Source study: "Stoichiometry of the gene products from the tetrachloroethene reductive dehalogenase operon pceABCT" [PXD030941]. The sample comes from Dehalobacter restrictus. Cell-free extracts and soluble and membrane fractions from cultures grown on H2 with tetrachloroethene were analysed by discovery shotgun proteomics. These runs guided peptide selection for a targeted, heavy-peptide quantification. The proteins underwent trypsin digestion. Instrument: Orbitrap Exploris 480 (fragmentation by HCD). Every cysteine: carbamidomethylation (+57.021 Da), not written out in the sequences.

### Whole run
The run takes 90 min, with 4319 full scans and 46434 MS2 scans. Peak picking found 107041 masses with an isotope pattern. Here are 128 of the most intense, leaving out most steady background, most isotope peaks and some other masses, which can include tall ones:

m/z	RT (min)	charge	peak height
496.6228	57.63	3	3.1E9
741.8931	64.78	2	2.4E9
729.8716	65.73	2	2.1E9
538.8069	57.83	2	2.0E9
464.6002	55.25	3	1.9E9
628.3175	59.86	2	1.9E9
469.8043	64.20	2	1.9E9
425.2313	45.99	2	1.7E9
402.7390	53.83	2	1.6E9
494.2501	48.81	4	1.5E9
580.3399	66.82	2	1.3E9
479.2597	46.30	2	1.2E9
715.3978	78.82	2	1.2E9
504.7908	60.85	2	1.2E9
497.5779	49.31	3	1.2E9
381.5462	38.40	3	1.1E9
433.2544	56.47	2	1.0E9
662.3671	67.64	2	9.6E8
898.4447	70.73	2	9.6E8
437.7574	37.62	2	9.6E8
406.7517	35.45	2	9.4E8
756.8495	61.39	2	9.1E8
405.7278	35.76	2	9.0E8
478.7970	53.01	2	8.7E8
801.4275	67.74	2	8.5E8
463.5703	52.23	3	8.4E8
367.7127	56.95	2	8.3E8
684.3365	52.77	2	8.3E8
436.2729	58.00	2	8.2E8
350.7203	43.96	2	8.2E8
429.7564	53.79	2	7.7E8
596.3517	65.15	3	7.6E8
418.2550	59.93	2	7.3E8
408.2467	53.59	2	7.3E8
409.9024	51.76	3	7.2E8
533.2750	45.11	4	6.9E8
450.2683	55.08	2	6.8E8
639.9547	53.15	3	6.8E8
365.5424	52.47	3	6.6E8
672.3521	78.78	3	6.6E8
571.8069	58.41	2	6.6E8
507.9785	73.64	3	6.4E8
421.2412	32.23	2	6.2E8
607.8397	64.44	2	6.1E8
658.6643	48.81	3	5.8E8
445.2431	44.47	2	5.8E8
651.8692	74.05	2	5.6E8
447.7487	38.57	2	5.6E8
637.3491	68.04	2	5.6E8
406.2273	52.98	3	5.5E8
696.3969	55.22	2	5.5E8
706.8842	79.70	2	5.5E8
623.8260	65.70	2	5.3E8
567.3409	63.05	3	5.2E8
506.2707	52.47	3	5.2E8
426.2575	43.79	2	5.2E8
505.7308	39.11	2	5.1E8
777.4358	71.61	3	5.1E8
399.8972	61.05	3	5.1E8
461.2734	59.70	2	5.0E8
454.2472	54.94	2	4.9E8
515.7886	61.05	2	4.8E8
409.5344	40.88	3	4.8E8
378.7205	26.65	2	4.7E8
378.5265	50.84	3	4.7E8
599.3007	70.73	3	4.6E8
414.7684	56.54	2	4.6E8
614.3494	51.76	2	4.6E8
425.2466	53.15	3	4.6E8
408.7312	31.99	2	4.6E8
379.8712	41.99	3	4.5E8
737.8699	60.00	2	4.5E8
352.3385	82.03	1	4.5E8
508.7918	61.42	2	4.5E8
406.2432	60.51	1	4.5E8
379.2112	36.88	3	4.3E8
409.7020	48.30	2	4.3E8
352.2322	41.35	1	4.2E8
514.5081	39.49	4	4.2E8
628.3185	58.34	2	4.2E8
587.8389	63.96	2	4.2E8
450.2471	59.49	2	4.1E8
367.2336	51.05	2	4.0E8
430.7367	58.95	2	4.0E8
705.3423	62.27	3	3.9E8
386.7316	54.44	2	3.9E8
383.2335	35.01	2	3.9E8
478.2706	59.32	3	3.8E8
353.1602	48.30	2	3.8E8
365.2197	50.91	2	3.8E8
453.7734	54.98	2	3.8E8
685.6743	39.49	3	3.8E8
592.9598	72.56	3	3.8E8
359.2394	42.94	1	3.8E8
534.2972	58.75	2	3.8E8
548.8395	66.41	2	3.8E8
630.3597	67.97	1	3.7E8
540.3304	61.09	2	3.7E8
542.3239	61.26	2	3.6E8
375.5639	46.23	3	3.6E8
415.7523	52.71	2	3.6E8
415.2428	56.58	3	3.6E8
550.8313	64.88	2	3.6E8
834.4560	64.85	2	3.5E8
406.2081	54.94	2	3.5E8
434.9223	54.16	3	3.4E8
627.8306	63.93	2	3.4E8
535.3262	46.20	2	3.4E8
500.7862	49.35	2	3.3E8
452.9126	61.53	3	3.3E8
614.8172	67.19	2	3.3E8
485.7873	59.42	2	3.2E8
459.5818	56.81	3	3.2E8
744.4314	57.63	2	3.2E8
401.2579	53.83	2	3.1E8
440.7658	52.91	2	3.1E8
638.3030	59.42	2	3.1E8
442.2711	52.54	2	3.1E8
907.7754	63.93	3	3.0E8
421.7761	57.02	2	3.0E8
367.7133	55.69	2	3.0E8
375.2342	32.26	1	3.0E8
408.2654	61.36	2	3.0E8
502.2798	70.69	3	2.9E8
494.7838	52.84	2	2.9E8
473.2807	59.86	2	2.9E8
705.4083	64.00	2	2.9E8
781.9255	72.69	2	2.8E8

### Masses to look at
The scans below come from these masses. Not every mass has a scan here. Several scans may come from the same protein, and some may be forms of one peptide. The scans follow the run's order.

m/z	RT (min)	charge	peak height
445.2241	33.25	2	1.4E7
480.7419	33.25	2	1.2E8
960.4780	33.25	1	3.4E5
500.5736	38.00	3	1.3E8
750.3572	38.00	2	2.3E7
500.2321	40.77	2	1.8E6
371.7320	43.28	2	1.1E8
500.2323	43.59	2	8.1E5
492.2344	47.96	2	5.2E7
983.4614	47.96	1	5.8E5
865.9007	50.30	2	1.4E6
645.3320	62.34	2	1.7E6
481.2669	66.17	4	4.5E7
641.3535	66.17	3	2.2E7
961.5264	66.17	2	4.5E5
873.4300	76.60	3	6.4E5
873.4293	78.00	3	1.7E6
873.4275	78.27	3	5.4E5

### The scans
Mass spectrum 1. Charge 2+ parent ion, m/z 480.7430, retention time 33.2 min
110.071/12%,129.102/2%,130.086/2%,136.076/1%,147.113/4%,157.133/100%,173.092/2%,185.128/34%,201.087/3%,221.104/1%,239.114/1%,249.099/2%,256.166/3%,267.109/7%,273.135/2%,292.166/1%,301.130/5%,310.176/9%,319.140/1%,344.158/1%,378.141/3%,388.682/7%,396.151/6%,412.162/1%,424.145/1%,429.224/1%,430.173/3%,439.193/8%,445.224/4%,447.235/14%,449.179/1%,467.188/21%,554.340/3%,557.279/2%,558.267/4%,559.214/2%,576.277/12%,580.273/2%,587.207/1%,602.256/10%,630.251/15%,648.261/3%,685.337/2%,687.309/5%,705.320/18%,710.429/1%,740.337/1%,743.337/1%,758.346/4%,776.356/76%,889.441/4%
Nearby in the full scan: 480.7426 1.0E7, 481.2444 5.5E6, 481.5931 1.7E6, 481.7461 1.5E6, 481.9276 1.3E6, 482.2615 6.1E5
Peak labels:
110.071 → immonium H
129.102 → y1-H2O
130.086 → y1-NH3
136.076 → immonium Y
147.113 → y1
157.133 → a2
173.092 → internal-AE-CO
185.128 → b2
201.087 → internal-AE
239.114 → internal-EH-CO
249.099 → internal-EH-H2O
256.166 → b3
267.109 → internal-EH
273.135 → internal-HY-CO
292.166 → y2-H2O
301.130 → internal-HY
310.176 → y2
344.158 → y5-H2O^2
378.141 → internal-EEH-H2O
388.682 → y6^2
396.151 → internal-EEH
412.162 → internal-EHY-H2O
429.224 → y3-H2O
430.173 → internal-EHY
445.224 → y7^2
447.235 → y3
467.188 → internal-AEEH
558.267 → y4-H2O
559.214 → internal-EEHY
576.277 → y4
687.309 → y5-H2O
705.320 → y5
758.346 → y6-H2O
776.356 → y6
889.441 → y7
Interpretation: ALAEEHYK
Confidence: 99%
Protein: Nucleoside diphosphate kinase (ndk, A0A857DFB3)

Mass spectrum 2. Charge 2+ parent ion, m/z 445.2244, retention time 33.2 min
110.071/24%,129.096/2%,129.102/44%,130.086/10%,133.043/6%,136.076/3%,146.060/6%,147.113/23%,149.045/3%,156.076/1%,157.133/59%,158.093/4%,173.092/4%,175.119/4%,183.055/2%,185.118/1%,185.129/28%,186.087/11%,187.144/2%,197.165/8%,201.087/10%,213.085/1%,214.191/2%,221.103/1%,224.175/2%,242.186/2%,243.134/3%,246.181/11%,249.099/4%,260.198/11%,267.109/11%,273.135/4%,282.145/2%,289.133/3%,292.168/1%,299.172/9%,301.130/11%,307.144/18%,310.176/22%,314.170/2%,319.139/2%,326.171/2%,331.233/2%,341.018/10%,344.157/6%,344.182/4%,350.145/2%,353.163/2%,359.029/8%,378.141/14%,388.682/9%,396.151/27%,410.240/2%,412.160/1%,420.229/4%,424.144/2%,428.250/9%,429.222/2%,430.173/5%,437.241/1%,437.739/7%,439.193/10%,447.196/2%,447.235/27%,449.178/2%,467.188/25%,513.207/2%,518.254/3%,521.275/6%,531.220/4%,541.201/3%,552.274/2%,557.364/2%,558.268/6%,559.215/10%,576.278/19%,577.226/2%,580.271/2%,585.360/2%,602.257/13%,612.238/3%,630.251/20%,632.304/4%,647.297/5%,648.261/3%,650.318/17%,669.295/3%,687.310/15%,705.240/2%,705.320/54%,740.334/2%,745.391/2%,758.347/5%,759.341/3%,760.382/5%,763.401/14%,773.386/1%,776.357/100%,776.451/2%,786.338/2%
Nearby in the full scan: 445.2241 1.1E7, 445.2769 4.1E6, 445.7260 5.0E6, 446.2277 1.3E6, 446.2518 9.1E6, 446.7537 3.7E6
Compared with scan 1, this peptide measures about 71.04 Da lighter. The two peak together, so the shorter may have broken off the longer in the ion source. Shared peaks include scan 1's y1, y2, y3, y4, y5, y6 and y6^2. Shifted by that mass: scan 1's b3 to 185.129 (b2 here).
Peak labels:
110.071 → immonium H
129.102 → y1-H2O
130.086 → y1-NH3
136.076 → immonium Y
147.113 → y1
157.133 → a2
173.092 → internal-AE-CO
185.129 → b2
201.087 → internal-AE
249.099 → internal-EH-H2O
267.109 → internal-EH
273.135 → internal-HY-CO
292.168 → y2-H2O
301.130 → internal-HY
310.176 → y2
314.170 → b3
344.157 → y5-H2O^2
353.163 → y5^2
378.141 → internal-EEH-H2O
388.682 → y6^2
396.151 → internal-EEH
412.160 → internal-EHY-H2O
429.222 → y3-H2O
430.173 → internal-EHY
447.235 → y3
467.188 → internal-AEEH
552.274 → a5
558.268 → y4-H2O
559.215 → internal-EEHY
576.278 → y4
580.271 → b5
687.310 → y5-H2O
705.320 → y5
758.347 → y6-H2O
776.357 → y6
Interpretation: LAEEHYK
Confidence: 99%
Protein: Nucleoside diphosphate kinase (ndk, A0A857DFB3)

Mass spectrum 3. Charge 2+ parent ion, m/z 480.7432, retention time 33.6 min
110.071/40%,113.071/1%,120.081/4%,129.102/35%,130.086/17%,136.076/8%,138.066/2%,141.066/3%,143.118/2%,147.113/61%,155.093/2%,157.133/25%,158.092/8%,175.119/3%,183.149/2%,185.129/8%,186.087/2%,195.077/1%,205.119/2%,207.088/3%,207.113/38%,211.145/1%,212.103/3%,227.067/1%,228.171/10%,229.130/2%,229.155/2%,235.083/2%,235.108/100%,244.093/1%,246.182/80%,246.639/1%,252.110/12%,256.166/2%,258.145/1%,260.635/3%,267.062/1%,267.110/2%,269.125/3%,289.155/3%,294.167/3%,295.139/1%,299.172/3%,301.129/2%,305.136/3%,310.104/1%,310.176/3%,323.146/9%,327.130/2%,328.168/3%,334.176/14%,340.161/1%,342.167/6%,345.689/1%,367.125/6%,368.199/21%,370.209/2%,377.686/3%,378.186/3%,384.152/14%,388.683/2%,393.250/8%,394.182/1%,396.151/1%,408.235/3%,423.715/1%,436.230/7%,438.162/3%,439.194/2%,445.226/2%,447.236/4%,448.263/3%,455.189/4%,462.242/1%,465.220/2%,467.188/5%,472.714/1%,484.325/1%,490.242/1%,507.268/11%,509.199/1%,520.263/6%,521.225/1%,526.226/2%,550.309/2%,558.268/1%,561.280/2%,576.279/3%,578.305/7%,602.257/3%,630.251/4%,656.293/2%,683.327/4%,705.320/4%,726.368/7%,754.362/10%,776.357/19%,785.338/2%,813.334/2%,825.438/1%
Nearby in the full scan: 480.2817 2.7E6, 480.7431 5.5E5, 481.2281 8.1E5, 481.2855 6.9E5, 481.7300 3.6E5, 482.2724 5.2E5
Same precursor as scan 1 and at about the same time. Recurring here: scan 1's y1, y2, y3, y4, y5, y6, y6^2 and y7^2.
Peak labels:
110.071 → immonium H
129.102 → y1-H2O
130.086 → y1-NH3
136.076 → immonium Y
147.113 → y1
157.133 → a2
185.129 → b2
228.171 → a3
256.166 → b3
310.176 → y2
388.683 → y6^2
396.151 → internal-EEH
445.226 → y7^2
447.236 → y3
467.188 → internal-AEEH
558.268 → y4-H2O
576.279 → y4
705.320 → y5
776.357 → y6
Interpretation: ALAEEHYK
Confidence: 99%
Protein: Nucleoside diphosphate kinase (ndk, A0A857DFB3)

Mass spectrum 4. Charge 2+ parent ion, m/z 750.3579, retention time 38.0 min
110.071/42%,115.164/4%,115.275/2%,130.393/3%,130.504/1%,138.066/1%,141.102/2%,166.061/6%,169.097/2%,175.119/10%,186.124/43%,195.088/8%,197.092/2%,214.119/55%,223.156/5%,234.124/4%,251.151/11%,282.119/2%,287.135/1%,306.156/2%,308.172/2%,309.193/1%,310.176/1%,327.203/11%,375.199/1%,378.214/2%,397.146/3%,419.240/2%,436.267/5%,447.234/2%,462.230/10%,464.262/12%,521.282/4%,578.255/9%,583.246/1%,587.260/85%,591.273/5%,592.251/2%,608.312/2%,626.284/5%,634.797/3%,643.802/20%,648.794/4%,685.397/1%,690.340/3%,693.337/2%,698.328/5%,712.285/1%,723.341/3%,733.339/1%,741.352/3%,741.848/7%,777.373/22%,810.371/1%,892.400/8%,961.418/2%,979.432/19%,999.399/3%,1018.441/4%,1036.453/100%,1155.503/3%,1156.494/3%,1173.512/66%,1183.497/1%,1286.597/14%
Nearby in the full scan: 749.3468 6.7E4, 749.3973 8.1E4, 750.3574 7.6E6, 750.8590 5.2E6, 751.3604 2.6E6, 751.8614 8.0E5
Peak labels:
110.071 → immonium H
175.119 → y1
186.124 → a2
195.088 → internal-HG
197.092 → b2-NH3
214.119 → b2
223.156 → internal-IH-CO
251.151 → internal-IH
282.119 → internal-HGS
287.135 → y2-NH3
308.172 → internal-IHG
309.193 → b3-H2O
310.176 → b3-NH3
327.203 → b3
375.199 → y3
397.146 → internal-HGSD
436.267 → a4
447.234 → b4-NH3
462.230 → y4
464.262 → b4
521.282 → b5
578.255 → y11-H2O^2
587.260 → y11^2
591.273 → y5
608.312 → b6
634.797 → y12-H2O^2
643.802 → y12^2
690.340 → y6
693.337 → y13^2
723.341 → b7
741.352 → precursor-H2O^2
741.848 → precursor-NH3^2
777.373 → y7
810.371 → b8
892.400 → y8
961.418 → y9-H2O
979.432 → y9
1018.441 → y10-H2O
1036.453 → y10
1155.503 → y11-H2O
1156.494 → y11-NH3
1173.512 → y11
1286.597 → y12
Interpretation: NVIHGSDSVESAER
Confidence: 99%
Protein: Nucleoside diphosphate kinase (ndk, A0A857DFB3)

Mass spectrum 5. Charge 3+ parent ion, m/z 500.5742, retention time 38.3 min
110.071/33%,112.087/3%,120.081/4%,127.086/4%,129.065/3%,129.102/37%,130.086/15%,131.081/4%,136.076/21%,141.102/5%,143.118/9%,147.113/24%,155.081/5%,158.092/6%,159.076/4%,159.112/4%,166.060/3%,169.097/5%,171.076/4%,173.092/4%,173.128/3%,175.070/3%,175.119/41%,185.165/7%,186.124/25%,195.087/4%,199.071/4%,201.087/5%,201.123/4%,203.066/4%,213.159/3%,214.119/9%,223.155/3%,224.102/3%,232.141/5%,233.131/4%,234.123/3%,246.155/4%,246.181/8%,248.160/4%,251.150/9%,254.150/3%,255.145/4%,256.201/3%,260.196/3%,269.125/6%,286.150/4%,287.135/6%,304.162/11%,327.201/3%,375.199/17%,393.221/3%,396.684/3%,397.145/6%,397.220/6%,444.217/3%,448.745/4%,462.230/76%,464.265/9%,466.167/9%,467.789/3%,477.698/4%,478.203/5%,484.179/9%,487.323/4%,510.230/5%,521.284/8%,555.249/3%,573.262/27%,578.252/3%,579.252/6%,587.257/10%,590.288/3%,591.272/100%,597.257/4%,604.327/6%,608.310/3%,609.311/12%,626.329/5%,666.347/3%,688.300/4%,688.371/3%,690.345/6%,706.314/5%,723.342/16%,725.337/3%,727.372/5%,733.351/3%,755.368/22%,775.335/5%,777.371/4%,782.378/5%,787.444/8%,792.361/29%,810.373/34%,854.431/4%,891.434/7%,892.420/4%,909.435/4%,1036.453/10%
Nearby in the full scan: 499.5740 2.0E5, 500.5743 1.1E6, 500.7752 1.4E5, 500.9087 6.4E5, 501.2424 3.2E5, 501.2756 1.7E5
Same neutral mass as scan 4, in a different charge state and at about the same time. Recurring here: that scan's y1, y3, y4, y5, y6, y7, y10 and y11^2.
Peak labels:
110.071 → immonium H
112.087 → immonium R-NH3
131.081 → internal-SA-CO
158.092 → y1-NH3
159.076 → internal-SA
173.092 → internal-AE-CO
175.070 → internal-SD-CO
175.119 → y1
185.165 → internal-VI-CO
186.124 → a2
195.087 → internal-HG
201.087 → internal-AE
203.066 → internal-SD
213.159 → internal-VI
214.119 → b2
223.155 → internal-IH-CO
251.150 → internal-IH
286.150 → y2-H2O
287.135 → y2-NH3
304.162 → y2
327.201 → b3
375.199 → y3
396.684 → b8-H2O^2
397.145 → internal-HGSD
444.217 → y4-H2O
462.230 → y4
464.265 → b4
521.284 → b5
573.262 → y5-H2O
578.252 → y11-H2O^2
587.257 → y11^2
591.272 → y5
608.310 → b6
690.345 → y6
706.314 → b7-NH3
723.342 → b7
777.371 → y7
782.378 → a8
792.361 → b8-H2O
810.373 → b8
891.434 → b9-H2O
892.420 → b9-NH3
909.435 → b9
1036.453 → y10
Interpretation: NVIHGSDSVESAER
Confidence: 99%
Protein: Nucleoside diphosphate kinase (ndk, A0A857DFB3)

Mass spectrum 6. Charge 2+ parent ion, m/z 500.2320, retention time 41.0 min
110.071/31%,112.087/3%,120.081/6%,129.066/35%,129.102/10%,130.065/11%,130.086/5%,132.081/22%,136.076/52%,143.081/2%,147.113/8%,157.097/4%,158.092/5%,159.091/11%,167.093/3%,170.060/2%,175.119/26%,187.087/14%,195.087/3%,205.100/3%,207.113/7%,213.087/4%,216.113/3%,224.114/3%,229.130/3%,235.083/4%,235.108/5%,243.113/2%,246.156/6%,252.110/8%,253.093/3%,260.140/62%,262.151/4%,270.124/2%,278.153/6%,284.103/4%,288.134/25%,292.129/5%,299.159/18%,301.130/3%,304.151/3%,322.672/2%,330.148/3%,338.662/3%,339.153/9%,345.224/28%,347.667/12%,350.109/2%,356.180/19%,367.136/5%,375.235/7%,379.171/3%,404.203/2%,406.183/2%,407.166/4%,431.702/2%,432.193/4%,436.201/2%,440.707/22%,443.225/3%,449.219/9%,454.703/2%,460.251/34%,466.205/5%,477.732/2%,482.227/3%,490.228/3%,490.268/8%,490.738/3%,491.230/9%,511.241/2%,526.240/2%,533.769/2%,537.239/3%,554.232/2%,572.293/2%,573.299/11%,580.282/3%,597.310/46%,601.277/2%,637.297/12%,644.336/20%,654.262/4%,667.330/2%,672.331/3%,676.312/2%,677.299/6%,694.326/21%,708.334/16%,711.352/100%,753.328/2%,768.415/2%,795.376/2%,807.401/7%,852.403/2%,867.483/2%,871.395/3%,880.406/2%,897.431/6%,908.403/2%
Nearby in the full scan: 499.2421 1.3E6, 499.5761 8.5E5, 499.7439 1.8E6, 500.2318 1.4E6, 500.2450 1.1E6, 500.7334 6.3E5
Peak labels:
112.087 → immonium R-NH3
129.066 → b2
136.076 → immonium Y
158.092 → y1-NH3
175.119 → y1
262.151 → y2
292.129 → b3
375.235 → y3
404.203 → y7-CH4SO^2
436.201 → y7^2
491.230 → precursor-H2O^2
573.299 → y5-CH4SO
637.297 → y5
644.336 → y6-CH4SO
708.334 → y6
807.401 → y7-CH4SO
871.395 → y7
Interpretation: GAYAM(ox)DISR
Confidence: 99%
Protein: Nucleoside diphosphate kinase (ndk, A0A857DFB3)

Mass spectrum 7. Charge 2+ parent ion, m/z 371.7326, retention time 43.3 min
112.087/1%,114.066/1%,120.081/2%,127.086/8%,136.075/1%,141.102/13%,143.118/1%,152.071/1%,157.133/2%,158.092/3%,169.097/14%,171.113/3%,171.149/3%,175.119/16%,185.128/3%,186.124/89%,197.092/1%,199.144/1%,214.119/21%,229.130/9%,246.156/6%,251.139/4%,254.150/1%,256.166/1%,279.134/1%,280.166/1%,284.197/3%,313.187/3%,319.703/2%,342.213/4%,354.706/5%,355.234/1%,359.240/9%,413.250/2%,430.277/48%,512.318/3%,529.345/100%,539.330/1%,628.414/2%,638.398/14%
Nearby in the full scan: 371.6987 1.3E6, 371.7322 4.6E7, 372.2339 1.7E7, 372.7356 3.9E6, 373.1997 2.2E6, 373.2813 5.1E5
Peak labels:
112.087 → immonium R-NH3
143.118 → internal-VA-CO
157.133 → internal-AI-CO
158.092 → y1-NH3
171.113 → internal-VA
171.149 → internal-VV-CO
175.119 → y1
185.128 → internal-AI
186.124 → a2
197.092 → b2-NH3
199.144 → internal-VV
214.119 → b2
229.130 → y2-NH3
246.156 → y2
256.166 → internal-AIA
284.197 → internal-VAI
313.187 → b3
342.213 → y3-NH3
355.234 → internal-VAIA
359.240 → y3
413.250 → y4-NH3
430.277 → y4
512.318 → y5-NH3
529.345 → y5
628.414 → y6
Interpretation: NVVAIAR
Confidence: 60%
Other possibilities: NVVALAR [35%]
Leucine and isoleucine cannot be told apart here.
Protein: Nucleoside diphosphate kinase (ndk, A0A857DFB3)

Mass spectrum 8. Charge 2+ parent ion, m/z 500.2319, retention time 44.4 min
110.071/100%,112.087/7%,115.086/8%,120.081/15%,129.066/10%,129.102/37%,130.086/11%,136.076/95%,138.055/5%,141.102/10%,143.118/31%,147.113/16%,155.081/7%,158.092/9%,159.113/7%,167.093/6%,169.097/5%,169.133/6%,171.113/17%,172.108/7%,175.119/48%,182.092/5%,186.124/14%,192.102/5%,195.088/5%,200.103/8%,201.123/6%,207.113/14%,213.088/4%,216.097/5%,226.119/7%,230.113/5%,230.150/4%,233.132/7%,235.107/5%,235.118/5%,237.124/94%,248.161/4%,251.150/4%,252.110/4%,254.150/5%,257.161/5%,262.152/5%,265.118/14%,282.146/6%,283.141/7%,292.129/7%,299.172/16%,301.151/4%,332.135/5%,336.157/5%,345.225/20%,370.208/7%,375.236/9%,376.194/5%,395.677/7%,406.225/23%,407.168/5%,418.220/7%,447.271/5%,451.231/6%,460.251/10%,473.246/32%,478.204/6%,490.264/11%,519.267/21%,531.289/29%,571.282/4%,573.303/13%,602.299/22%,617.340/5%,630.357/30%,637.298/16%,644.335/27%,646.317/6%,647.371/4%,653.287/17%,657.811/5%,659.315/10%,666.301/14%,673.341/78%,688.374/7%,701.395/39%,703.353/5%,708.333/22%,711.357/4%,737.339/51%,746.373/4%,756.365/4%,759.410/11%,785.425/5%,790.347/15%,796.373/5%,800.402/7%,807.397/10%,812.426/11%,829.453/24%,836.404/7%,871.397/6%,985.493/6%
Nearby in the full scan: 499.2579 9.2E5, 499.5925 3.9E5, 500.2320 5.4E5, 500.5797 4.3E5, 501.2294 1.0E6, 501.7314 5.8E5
The same precursor as scan 6, but 3 min later. Recurring here: scan 6's b2, b3, y1, y2, y3, y5, y6 and y7.
Peak labels:
112.087 → immonium R-NH3
129.066 → b2
136.076 → immonium Y
158.092 → y1-NH3
175.119 → y1
237.124 → y4-NH3^2
262.152 → y2
292.129 → b3
375.236 → y3
490.264 → y4
573.303 → y5-CH4SO
637.298 → y5
644.335 → y6-CH4SO
708.333 → y6
807.397 → y7-CH4SO
871.397 → y7
Interpretation: GAYAM(ox)DISR
Confidence: 99%
Protein: Nucleoside diphosphate kinase (ndk, A0A857DFB3)
Apparently also in the isolation window: AVQAVADAVR, charge 2, m/z 500.28; its peaks: b2 171.113, b3 299.172, y3 345.225, b4 370.208, y4 460.251, y5 531.289, y6 630.357, y7 701.395, y8 829.453

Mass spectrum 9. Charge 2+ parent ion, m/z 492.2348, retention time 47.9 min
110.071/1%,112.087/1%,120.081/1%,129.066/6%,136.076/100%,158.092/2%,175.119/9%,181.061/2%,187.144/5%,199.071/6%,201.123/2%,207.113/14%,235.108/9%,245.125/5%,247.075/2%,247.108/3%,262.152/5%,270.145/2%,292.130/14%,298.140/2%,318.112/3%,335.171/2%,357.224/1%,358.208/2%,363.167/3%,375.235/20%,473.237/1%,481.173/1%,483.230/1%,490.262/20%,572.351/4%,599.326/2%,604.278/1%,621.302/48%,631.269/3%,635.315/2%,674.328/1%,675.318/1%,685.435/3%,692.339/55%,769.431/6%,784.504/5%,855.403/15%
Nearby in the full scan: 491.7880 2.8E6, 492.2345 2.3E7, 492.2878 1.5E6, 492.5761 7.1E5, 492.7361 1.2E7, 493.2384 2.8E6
Against scan 8, this peptide measures about 15.99 Da lighter. Recurring here: that scan's b2, b3, y1, y2, y3 and y4. Moved by the same mass: scan 8's y5 to 621.302, y6 to 692.339, y7 to 855.403.
Peak labels:
112.087 → immonium R-NH3
129.066 → b2
136.076 → immonium Y
158.092 → y1-NH3
175.119 → y1
201.123 → internal-IS
207.113 → internal-AY-CO
235.108 → internal-AY
245.125 → y2-NH3
247.075 → internal-MD
262.152 → y2
292.130 → b3
318.112 → internal-AMD
335.171 → a4
357.224 → y3-H2O
358.208 → y3-NH3
363.167 → b4
375.235 → y3
473.237 → y4-NH3
481.173 → internal-YAMD
483.230 → precursor-H2O^2
490.262 → y4
604.278 → y5-NH3
621.302 → y5
674.328 → y6-H2O
675.318 → y6-NH3
692.339 → y6
855.403 → y7
Interpretation: GAYAMDISR
Confidence: 99%
Protein: Nucleoside diphosphate kinase (ndk, A0A857DFB3)

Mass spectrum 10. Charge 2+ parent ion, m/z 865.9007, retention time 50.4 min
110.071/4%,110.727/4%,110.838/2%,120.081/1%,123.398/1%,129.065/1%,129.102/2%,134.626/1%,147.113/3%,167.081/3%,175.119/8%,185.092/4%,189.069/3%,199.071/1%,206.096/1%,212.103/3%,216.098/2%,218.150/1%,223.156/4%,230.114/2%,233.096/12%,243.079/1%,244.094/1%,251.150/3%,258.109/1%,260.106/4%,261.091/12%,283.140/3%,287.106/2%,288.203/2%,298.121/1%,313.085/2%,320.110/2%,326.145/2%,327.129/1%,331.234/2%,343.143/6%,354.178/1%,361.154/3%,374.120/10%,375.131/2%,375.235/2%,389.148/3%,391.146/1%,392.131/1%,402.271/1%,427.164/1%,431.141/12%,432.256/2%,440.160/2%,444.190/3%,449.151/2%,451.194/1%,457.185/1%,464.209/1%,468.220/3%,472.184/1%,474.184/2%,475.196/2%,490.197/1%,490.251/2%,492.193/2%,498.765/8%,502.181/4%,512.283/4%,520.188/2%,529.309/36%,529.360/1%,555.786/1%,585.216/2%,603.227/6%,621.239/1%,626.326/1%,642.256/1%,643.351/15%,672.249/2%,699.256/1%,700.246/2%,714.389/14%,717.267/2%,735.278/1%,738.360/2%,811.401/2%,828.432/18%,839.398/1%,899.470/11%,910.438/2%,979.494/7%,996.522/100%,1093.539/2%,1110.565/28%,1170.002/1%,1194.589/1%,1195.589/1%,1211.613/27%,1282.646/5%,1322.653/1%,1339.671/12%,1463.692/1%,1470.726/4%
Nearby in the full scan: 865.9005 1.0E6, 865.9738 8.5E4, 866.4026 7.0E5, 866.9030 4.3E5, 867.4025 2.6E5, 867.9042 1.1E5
Peak labels:
129.065 → internal-GA
175.119 → y1
189.069 → internal-MG
212.103 → internal-NP
216.098 → internal-TN
230.114 → internal-GAT
233.096 → a2
243.079 → b2-H2O
260.106 → internal-MGA
261.091 → b2
283.140 → internal-NPA
288.203 → y2
320.110 → internal-MMG
354.178 → internal-PANA
361.154 → internal-MGAT
374.120 → b3-H2O
375.235 → y3
391.146 → internal-MMGA
392.131 → b3
431.141 → b4-H2O
432.256 → y4
449.151 → b4
468.220 → internal-PANAN
490.251 → y10-NH3^2
492.193 → a5
498.765 → y10^2
502.181 → b5-H2O
512.283 → y5-NH3
520.188 → b5
529.309 → y5
555.786 → y11^2
603.227 → b6-H2O
621.239 → b6
626.326 → y6-NH3
643.351 → y6
714.389 → y7
717.267 → b7-H2O
735.278 → b7
811.401 → y8-NH3
828.432 → y8
899.470 → y9
979.494 → y10-NH3
996.522 → y10
1093.539 → y11-NH3
1110.565 → y11
1194.589 → y12-NH3
1195.589 → y12-NH3 isotope
1211.613 → y12
1282.646 → y13
1322.653 → y14-NH3
1339.671 → y14
Interpretation: EMMGATNPANANPGSIR
Confidence: 99%
Protein: Nucleoside diphosphate kinase (ndk, A0A857DFB3)

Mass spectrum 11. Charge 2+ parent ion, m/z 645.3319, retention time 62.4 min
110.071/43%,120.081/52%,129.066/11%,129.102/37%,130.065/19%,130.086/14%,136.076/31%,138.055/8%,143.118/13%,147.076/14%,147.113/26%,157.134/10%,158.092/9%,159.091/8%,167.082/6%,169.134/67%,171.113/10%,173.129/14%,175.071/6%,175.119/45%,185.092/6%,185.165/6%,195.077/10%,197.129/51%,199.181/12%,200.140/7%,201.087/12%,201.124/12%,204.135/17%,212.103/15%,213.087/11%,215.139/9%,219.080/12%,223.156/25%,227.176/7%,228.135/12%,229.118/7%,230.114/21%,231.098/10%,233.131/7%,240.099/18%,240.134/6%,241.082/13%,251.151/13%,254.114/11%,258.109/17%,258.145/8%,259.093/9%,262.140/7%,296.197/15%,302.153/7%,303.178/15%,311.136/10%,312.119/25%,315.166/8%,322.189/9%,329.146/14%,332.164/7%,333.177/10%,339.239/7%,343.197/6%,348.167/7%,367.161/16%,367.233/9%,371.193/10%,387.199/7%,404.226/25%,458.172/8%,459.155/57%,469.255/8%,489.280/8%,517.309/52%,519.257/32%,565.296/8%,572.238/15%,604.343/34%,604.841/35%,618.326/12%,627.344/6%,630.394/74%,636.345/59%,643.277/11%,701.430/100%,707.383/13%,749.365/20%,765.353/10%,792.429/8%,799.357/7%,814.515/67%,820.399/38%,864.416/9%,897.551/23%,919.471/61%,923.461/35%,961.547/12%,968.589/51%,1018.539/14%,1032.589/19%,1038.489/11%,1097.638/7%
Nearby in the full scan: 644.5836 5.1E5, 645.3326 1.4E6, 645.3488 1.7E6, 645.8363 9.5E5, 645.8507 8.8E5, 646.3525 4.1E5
Peak labels:
129.102 → y1-H2O
130.086 → y1-NH3
147.076 → a2
147.113 → y1
159.091 → immonium W
175.071 → b2
204.135 → y2
254.114 → b3-H2O
315.166 → y3-H2O
333.177 → y3
343.197 → a4
371.193 → b4
519.257 → y4
618.326 → y5
749.365 → y6
820.399 → y7
919.471 → y8
1018.539 → y9
Interpretation: SSPVVAMVWEGK
Confidence: 99%
Protein: Nucleoside diphosphate kinase (ndk, A0A857DFB3)

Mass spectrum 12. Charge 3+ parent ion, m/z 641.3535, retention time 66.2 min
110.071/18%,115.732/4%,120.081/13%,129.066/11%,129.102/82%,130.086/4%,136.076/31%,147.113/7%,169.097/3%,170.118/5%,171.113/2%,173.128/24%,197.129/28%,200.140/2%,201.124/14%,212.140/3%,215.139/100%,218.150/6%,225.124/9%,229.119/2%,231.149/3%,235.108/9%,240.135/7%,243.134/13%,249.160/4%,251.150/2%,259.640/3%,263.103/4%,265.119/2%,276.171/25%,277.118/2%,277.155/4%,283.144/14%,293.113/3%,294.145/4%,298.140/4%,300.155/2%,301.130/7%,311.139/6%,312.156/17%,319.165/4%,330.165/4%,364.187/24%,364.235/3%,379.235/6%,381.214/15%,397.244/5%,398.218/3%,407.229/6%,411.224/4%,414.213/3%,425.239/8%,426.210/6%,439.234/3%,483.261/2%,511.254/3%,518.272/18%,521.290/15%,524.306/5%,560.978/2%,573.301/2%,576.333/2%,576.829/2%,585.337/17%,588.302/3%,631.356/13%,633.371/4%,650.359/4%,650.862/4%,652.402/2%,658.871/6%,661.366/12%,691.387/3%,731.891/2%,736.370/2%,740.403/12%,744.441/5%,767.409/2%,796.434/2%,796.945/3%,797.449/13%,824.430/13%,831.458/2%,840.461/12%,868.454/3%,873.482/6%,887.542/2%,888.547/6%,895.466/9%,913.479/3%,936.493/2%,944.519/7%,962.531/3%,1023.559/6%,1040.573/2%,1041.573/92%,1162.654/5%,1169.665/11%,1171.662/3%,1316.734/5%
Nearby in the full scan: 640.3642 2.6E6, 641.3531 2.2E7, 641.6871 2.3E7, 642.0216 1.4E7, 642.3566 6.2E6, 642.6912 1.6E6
Peak labels:
110.071 → immonium H
120.081 → immonium F
129.102 → y1-H2O
130.086 → y1-NH3
136.076 → immonium Y
147.113 → y1
169.097 → internal-PA
200.140 → y2-H2O
201.124 → y2-NH3
215.139 → a2
218.150 → y2
225.124 → b2-H2O
235.108 → internal-YA
243.134 → b2
249.160 → internal-LY-CO
251.150 → internal-LH
259.640 → y4^2
276.171 → internal-FK
277.155 → internal-LY
283.144 → internal-YF-CO
298.140 → internal-PAE
301.130 → internal-HY
311.139 → internal-YF
312.156 → b3-H2O
330.165 → b3
364.187 → y3-NH3
364.235 → internal-ILH
381.214 → y3
411.224 → internal-PAEI
414.213 → internal-LHY
425.239 → b4-H2O
439.234 → internal-YFK
511.254 → internal-SLYF
518.272 → y4
521.290 → y9^2
524.306 → internal-PAEIL
576.333 → y10-H2O^2
576.829 → y10-NH3^2
585.337 → y10^2
588.302 → b5-H2O
631.356 → y5
650.359 → y11-NH3^2
650.862 → y11-NH3^2 isotope
658.871 → y11^2
661.366 → internal-PAEILH
731.891 → y12-NH3^2
740.403 → y12^2
744.441 → y6
796.945 → y13^2
831.458 → y14-H2O^2
840.461 → y14^2
873.482 → y7
944.519 → y8
1023.559 → y9-H2O
1041.573 → y9
1169.665 → y10
1316.734 → y11
Interpretation: EISLYFKPAEILHYAK
Confidence: 99%
Protein: Nucleoside diphosphate kinase (ndk, A0A857DFB3)

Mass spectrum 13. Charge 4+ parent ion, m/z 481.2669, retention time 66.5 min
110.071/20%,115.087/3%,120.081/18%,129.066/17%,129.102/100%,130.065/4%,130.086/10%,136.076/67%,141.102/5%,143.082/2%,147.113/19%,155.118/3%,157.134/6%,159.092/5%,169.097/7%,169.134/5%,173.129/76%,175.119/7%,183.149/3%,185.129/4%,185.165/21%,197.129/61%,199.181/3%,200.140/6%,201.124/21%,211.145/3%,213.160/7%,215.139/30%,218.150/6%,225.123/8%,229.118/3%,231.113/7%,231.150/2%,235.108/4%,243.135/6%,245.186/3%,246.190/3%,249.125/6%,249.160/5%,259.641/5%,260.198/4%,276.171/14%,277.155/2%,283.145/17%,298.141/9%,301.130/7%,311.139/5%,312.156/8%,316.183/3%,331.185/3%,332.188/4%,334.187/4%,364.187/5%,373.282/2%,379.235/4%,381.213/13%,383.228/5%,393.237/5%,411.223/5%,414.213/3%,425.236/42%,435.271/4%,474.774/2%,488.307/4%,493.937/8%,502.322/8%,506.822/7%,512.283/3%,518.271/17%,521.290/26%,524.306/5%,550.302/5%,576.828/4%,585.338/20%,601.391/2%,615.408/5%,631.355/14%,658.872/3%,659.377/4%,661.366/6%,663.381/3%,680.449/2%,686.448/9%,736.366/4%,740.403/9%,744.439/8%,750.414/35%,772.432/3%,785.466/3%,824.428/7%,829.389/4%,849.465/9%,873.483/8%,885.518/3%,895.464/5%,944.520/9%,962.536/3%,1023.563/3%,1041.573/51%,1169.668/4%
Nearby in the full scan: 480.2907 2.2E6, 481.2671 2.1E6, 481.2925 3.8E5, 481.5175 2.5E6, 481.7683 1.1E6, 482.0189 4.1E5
Same neutral mass as scan 12, at another charge and at about the same time. The peaks in common include that scan's y7, y8, y9, y9^2, y10, y10^2, y11^2 and y12^2.
Peak labels:
110.071 → immonium H
120.081 → immonium F
129.102 → y1-H2O
130.086 → y1-NH3
136.076 → immonium Y
141.102 → internal-PA-CO
147.113 → y1
169.097 → internal-PA
200.140 → y2-H2O
201.124 → y2-NH3
215.139 → a2
218.150 → y2
225.123 → b2-H2O
235.108 → internal-YA
243.135 → b2
249.160 → internal-LY-CO
259.641 → y4^2
276.171 → internal-FK
277.155 → internal-LY
283.145 → internal-YF-CO
298.141 → internal-PAE
301.130 → internal-HY
311.139 → internal-YF
312.156 → b3-H2O
316.183 → y5^2
364.187 → y3-NH3
381.213 → y3
411.223 → internal-PAEI
414.213 → internal-LHY
425.236 → b4-H2O
493.937 → y12^3
512.283 → y9-H2O^2
518.271 → y4
521.290 → y9^2
524.306 → internal-PAEIL
576.828 → y10-NH3^2
585.338 → y10^2
631.355 → y5
658.872 → y11^2
659.377 → y11^2 isotope
661.366 → internal-PAEILH
740.403 → y12^2
744.439 → y6
873.483 → y7
944.520 → y8
1023.563 → y9-H2O
1041.573 → y9
1169.668 → y10
Interpretation: EISLYFKPAEILHYAK
Confidence: 99%
Protein: Nucleoside diphosphate kinase (ndk, A0A857DFB3)

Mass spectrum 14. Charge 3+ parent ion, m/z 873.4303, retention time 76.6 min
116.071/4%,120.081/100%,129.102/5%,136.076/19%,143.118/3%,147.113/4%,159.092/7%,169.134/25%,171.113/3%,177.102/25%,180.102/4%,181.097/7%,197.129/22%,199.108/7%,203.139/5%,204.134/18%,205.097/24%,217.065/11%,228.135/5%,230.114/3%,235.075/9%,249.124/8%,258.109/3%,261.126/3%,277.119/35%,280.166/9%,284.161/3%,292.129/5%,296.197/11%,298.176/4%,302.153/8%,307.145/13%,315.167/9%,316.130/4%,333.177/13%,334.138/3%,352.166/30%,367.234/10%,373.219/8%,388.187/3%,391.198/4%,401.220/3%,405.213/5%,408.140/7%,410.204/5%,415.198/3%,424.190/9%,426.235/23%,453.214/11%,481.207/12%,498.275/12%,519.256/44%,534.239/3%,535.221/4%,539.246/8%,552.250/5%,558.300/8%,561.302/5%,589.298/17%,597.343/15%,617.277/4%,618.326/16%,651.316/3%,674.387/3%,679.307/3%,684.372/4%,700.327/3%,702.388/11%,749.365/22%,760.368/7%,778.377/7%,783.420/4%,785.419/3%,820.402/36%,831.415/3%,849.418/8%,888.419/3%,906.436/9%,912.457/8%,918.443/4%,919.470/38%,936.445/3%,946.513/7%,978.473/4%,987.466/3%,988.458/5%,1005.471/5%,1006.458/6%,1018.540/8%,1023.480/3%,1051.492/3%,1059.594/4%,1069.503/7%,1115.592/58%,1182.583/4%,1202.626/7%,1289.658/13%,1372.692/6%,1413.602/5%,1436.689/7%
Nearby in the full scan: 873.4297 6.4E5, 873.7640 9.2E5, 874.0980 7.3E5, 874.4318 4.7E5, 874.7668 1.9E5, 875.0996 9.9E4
Against scan 11, the neutral mass is about 1328.62 Da heavier. The peaks in common include that scan's y2, y3, y4, y5, y6, y7, y8 and y9.
Peak labels:
120.081 → immonium F
129.102 → y1-H2O
136.076 → immonium Y
143.118 → internal-VA-CO
147.113 → y1
159.092 → immonium W
169.134 → internal-PV-CO
171.113 → internal-VA
177.102 → a2
181.097 → internal-PT-H2O
197.129 → internal-PV
199.108 → internal-PT
204.134 → y2
205.097 → b2
217.065 → internal-M(ox)S-H2O
228.135 → internal-VQ
235.075 → internal-M(ox)S
249.124 → internal-FE-CO
261.126 → internal-IM(ox)
277.119 → internal-FE
280.166 → internal-PTV-H2O
284.161 → internal-SPV
292.129 → internal-QY
296.197 → internal-PVV
298.176 → internal-PTV
302.153 → internal-VAM
315.167 → y3-H2O
316.130 → internal-WE
333.177 → y3
352.166 → b3
367.234 → internal-PVVA
391.198 → internal-VQY
401.220 → internal-VVAM
405.213 → internal-QYI
415.198 → internal-VWE
424.190 → internal-FFE
426.235 → internal-PTVQ
453.214 → a4
481.207 → b4
498.275 → internal-PVVAM
519.256 → y4
552.250 → internal-QYIM(ox)
558.300 → y10^2
589.298 → internal-PTVQY
597.343 → internal-PVVAMV
618.326 → y5
651.316 → a6
679.307 → b6
749.365 → y6
760.368 → b7-H2O
778.377 → b7
820.402 → y7
888.419 → b8-H2O
906.436 → b8
919.470 → y8
1018.540 → y9
1051.492 → b9-H2O
1069.503 → b9
1115.592 → y10
1182.583 → b10
1202.626 → y11
1289.658 → y12
1372.692 → y13-CH4SO
1436.689 → y13
Interpretation: GFFEPTVQYIM(ox)SSPVVAMVWEGK
Confidence: 99%
Protein: Nucleoside diphosphate kinase (ndk, A0A857DFB3)

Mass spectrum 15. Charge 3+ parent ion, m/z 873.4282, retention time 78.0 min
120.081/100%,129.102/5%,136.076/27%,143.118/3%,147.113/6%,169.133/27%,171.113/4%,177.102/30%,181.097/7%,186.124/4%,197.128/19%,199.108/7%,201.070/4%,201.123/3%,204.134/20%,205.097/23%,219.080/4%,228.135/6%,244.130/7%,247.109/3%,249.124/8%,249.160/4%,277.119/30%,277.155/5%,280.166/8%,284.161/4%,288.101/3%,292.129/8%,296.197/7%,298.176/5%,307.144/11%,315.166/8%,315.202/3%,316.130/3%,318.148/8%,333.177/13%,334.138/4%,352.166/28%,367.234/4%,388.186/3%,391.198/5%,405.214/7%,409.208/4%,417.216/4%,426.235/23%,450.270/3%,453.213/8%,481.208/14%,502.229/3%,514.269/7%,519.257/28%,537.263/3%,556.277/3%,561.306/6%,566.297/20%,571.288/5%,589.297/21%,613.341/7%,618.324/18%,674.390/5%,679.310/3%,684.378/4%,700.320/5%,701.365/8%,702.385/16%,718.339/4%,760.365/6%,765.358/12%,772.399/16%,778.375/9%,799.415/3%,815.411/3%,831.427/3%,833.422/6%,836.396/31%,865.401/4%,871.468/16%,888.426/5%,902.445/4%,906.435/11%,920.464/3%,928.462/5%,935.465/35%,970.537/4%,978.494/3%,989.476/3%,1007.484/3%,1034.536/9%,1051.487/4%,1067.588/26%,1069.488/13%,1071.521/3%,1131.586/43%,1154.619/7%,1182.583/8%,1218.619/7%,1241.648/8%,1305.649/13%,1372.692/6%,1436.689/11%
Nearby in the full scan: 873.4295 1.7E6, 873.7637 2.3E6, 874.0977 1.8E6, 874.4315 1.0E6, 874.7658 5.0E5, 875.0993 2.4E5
The same precursor as scan 14. A modification may sit on another residue here, which would move the fragments between the two sites. Shared peaks include that scan's b9, b10, y1, y2, y3, y4, y5 and y13.
Peak labels:
120.081 → immonium F
129.102 → y1-H2O
136.076 → immonium Y
143.118 → internal-VA-CO
147.113 → y1
169.133 → internal-PV-CO
171.113 → internal-VA
177.102 → a2
181.097 → internal-PT-H2O
186.124 → y2-H2O
197.128 → internal-PV
199.108 → internal-PT
201.070 → internal-MS-H2O
201.123 → internal-TV
204.134 → y2
205.097 → b2
219.080 → internal-MS
228.135 → internal-VQ
247.109 → internal-M(ox)V
249.124 → internal-FE-CO
249.160 → internal-YI-CO
277.119 → internal-FE
277.155 → internal-YI
280.166 → internal-PTV-H2O
284.161 → internal-SPV
292.129 → internal-QY
296.197 → internal-PVV
298.176 → internal-PTV
315.166 → y3-H2O
316.130 → internal-WE
318.148 → internal-VAM(ox)
333.177 → y3
352.166 → b3
367.234 → internal-PVVA
391.198 → internal-VQY
405.214 → internal-QYI
417.216 → internal-VVAM(ox)
426.235 → internal-PTVQ
453.213 → a4
481.208 → b4
502.229 → y4-NH3
514.269 → internal-PVVAM(ox)
519.257 → y4
566.297 → y10^2
589.297 → internal-PTVQY
613.341 → internal-PVVAM(ox)V
618.324 → y5
679.310 → b6
701.365 → y6-CH4SO
702.385 → internal-PTVQYI
760.365 → b7-H2O
765.358 → y6
772.399 → y7-CH4SO
778.375 → b7
836.396 → y7
871.468 → y8-CH4SO
888.426 → b8-H2O
906.435 → b8
935.465 → y8
970.537 → y9-CH4SO
1034.536 → y9
1051.487 → b9-H2O
1067.588 → y10-CH4SO
1069.488 → b9
1131.586 → y10
1154.619 → y11-CH4SO
1182.583 → b10
1218.619 → y11
1241.648 → y12-CH4SO
1305.649 → y12
1372.692 → y13-CH4SO
1436.689 → y13
Interpretation: GFFEPTVQYIMSSPVVAM(ox)VWEGK
Confidence: 99%
Protein: Nucleoside diphosphate kinase (ndk, A0A857DFB3)

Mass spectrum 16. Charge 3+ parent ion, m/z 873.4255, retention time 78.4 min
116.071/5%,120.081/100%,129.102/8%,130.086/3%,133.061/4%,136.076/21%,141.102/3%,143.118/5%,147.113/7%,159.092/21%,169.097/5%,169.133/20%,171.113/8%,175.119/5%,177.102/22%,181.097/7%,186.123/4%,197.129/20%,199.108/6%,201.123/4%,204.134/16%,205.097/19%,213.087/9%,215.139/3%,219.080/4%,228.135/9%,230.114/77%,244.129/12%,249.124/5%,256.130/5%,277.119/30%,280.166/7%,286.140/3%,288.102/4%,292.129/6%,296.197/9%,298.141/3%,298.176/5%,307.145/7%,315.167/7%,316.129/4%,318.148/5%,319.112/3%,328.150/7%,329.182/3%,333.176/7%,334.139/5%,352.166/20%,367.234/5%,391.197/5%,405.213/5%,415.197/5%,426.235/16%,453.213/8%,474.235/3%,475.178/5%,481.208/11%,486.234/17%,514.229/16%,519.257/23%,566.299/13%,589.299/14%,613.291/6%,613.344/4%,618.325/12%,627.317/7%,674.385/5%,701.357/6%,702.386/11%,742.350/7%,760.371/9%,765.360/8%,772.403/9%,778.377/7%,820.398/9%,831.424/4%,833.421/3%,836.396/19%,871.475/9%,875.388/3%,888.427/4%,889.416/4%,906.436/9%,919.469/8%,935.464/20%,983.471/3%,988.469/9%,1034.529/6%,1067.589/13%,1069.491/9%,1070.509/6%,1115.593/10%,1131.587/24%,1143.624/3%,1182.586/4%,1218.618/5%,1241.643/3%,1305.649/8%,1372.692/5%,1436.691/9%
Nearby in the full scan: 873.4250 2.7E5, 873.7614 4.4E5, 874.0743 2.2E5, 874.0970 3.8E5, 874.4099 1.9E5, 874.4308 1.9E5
The same precursor as scan 15 and at about the same time. Recurring here: scan 15's y7, y8, y9, y10, y10^2, y11, y12 and y13.
Peak labels:
120.081 → immonium F
129.102 → y1-H2O
130.086 → y1-NH3
136.076 → immonium Y
143.118 → internal-VA-CO
147.113 → y1
159.092 → immonium W
169.133 → internal-PV-CO
171.113 → internal-VA
177.102 → a2
181.097 → internal-PT-H2O
186.123 → y2-H2O
197.129 → internal-PV
199.108 → internal-PT
201.123 → internal-TV
204.134 → y2
205.097 → b2
219.080 → internal-MS
228.135 → internal-VQ
249.124 → internal-FE-CO
277.119 → internal-FE
280.166 → internal-PTV-H2O
292.129 → internal-QY
296.197 → internal-PVV
298.176 → internal-PTV
315.167 → y3-H2O
316.129 → internal-WE
318.148 → internal-VAM(ox)
328.150 → internal-EPT
329.182 → internal-TVQ
333.176 → y3
352.166 → b3
367.234 → internal-PVVA
391.197 → internal-VQY
405.213 → internal-QYI
415.197 → internal-VWE
426.235 → internal-PTVQ
453.213 → a4
481.208 → b4
519.257 → y4
566.299 → y10^2
589.299 → internal-PTVQY
618.325 → y5
701.357 → y6-CH4SO
702.386 → internal-PTVQYI
760.371 → b7-H2O
765.360 → y6
772.403 → y7-CH4SO
778.377 → b7
836.396 → y7
888.427 → b8-H2O
889.416 → b8-NH3
906.436 → b8
935.464 → y8
1034.529 → y9
1067.589 → y10-CH4SO
1069.491 → b9
1131.587 → y10
1182.586 → b10
1218.618 → y11
1305.649 → y12
1372.692 → y13-CH4SO
1436.691 → y13
Interpretation: GFFEPTVQYIMSSPVVAM(ox)VWEGK
Confidence: 99%
Protein: Nucleoside diphosphate kinase (ndk, A0A857DFB3)

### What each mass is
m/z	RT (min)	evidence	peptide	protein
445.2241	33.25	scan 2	LAEEHYK	ndk
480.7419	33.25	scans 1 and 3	ALAEEHYK	ndk
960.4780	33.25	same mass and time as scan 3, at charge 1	ALAEEHYK	ndk
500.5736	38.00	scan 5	NVIHGSDSVESAER	ndk
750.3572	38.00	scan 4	NVIHGSDSVESAER	ndk
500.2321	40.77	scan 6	GAYAM(ox)DISR	ndk
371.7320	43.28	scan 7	NVVAIAR (I or L uncertain)	ndk
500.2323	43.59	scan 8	GAYAM(ox)DISR	ndk
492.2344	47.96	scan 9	GAYAMDISR	ndk
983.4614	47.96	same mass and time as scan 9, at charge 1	GAYAMDISR	ndk
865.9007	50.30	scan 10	EMMGATNPANANPGSIR	ndk
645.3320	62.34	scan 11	SSPVVAMVWEGK	ndk
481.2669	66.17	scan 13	EISLYFKPAEILHYAK	ndk
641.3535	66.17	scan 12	EISLYFKPAEILHYAK	ndk
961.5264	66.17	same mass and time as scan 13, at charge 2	EISLYFKPAEILHYAK	ndk
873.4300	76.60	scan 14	GFFEPTVQYIM(ox)SSPVVAMVWEGK	ndk
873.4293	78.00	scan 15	GFFEPTVQYIMSSPVVAM(ox)VWEGK	ndk
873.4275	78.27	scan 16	GFFEPTVQYIMSSPVVAM(ox)VWEGK	ndk

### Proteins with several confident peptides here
- Scans 1, 2, 3, 4, 5, 6, 7, 8, 9, 10, 11, 12, 13, 14, 15 and 16: 9 peptides of Nucleoside diphosphate kinase (ndk, A0A857DFB3). These scans cover residues 43-50 and 56-141 of its 149 residues.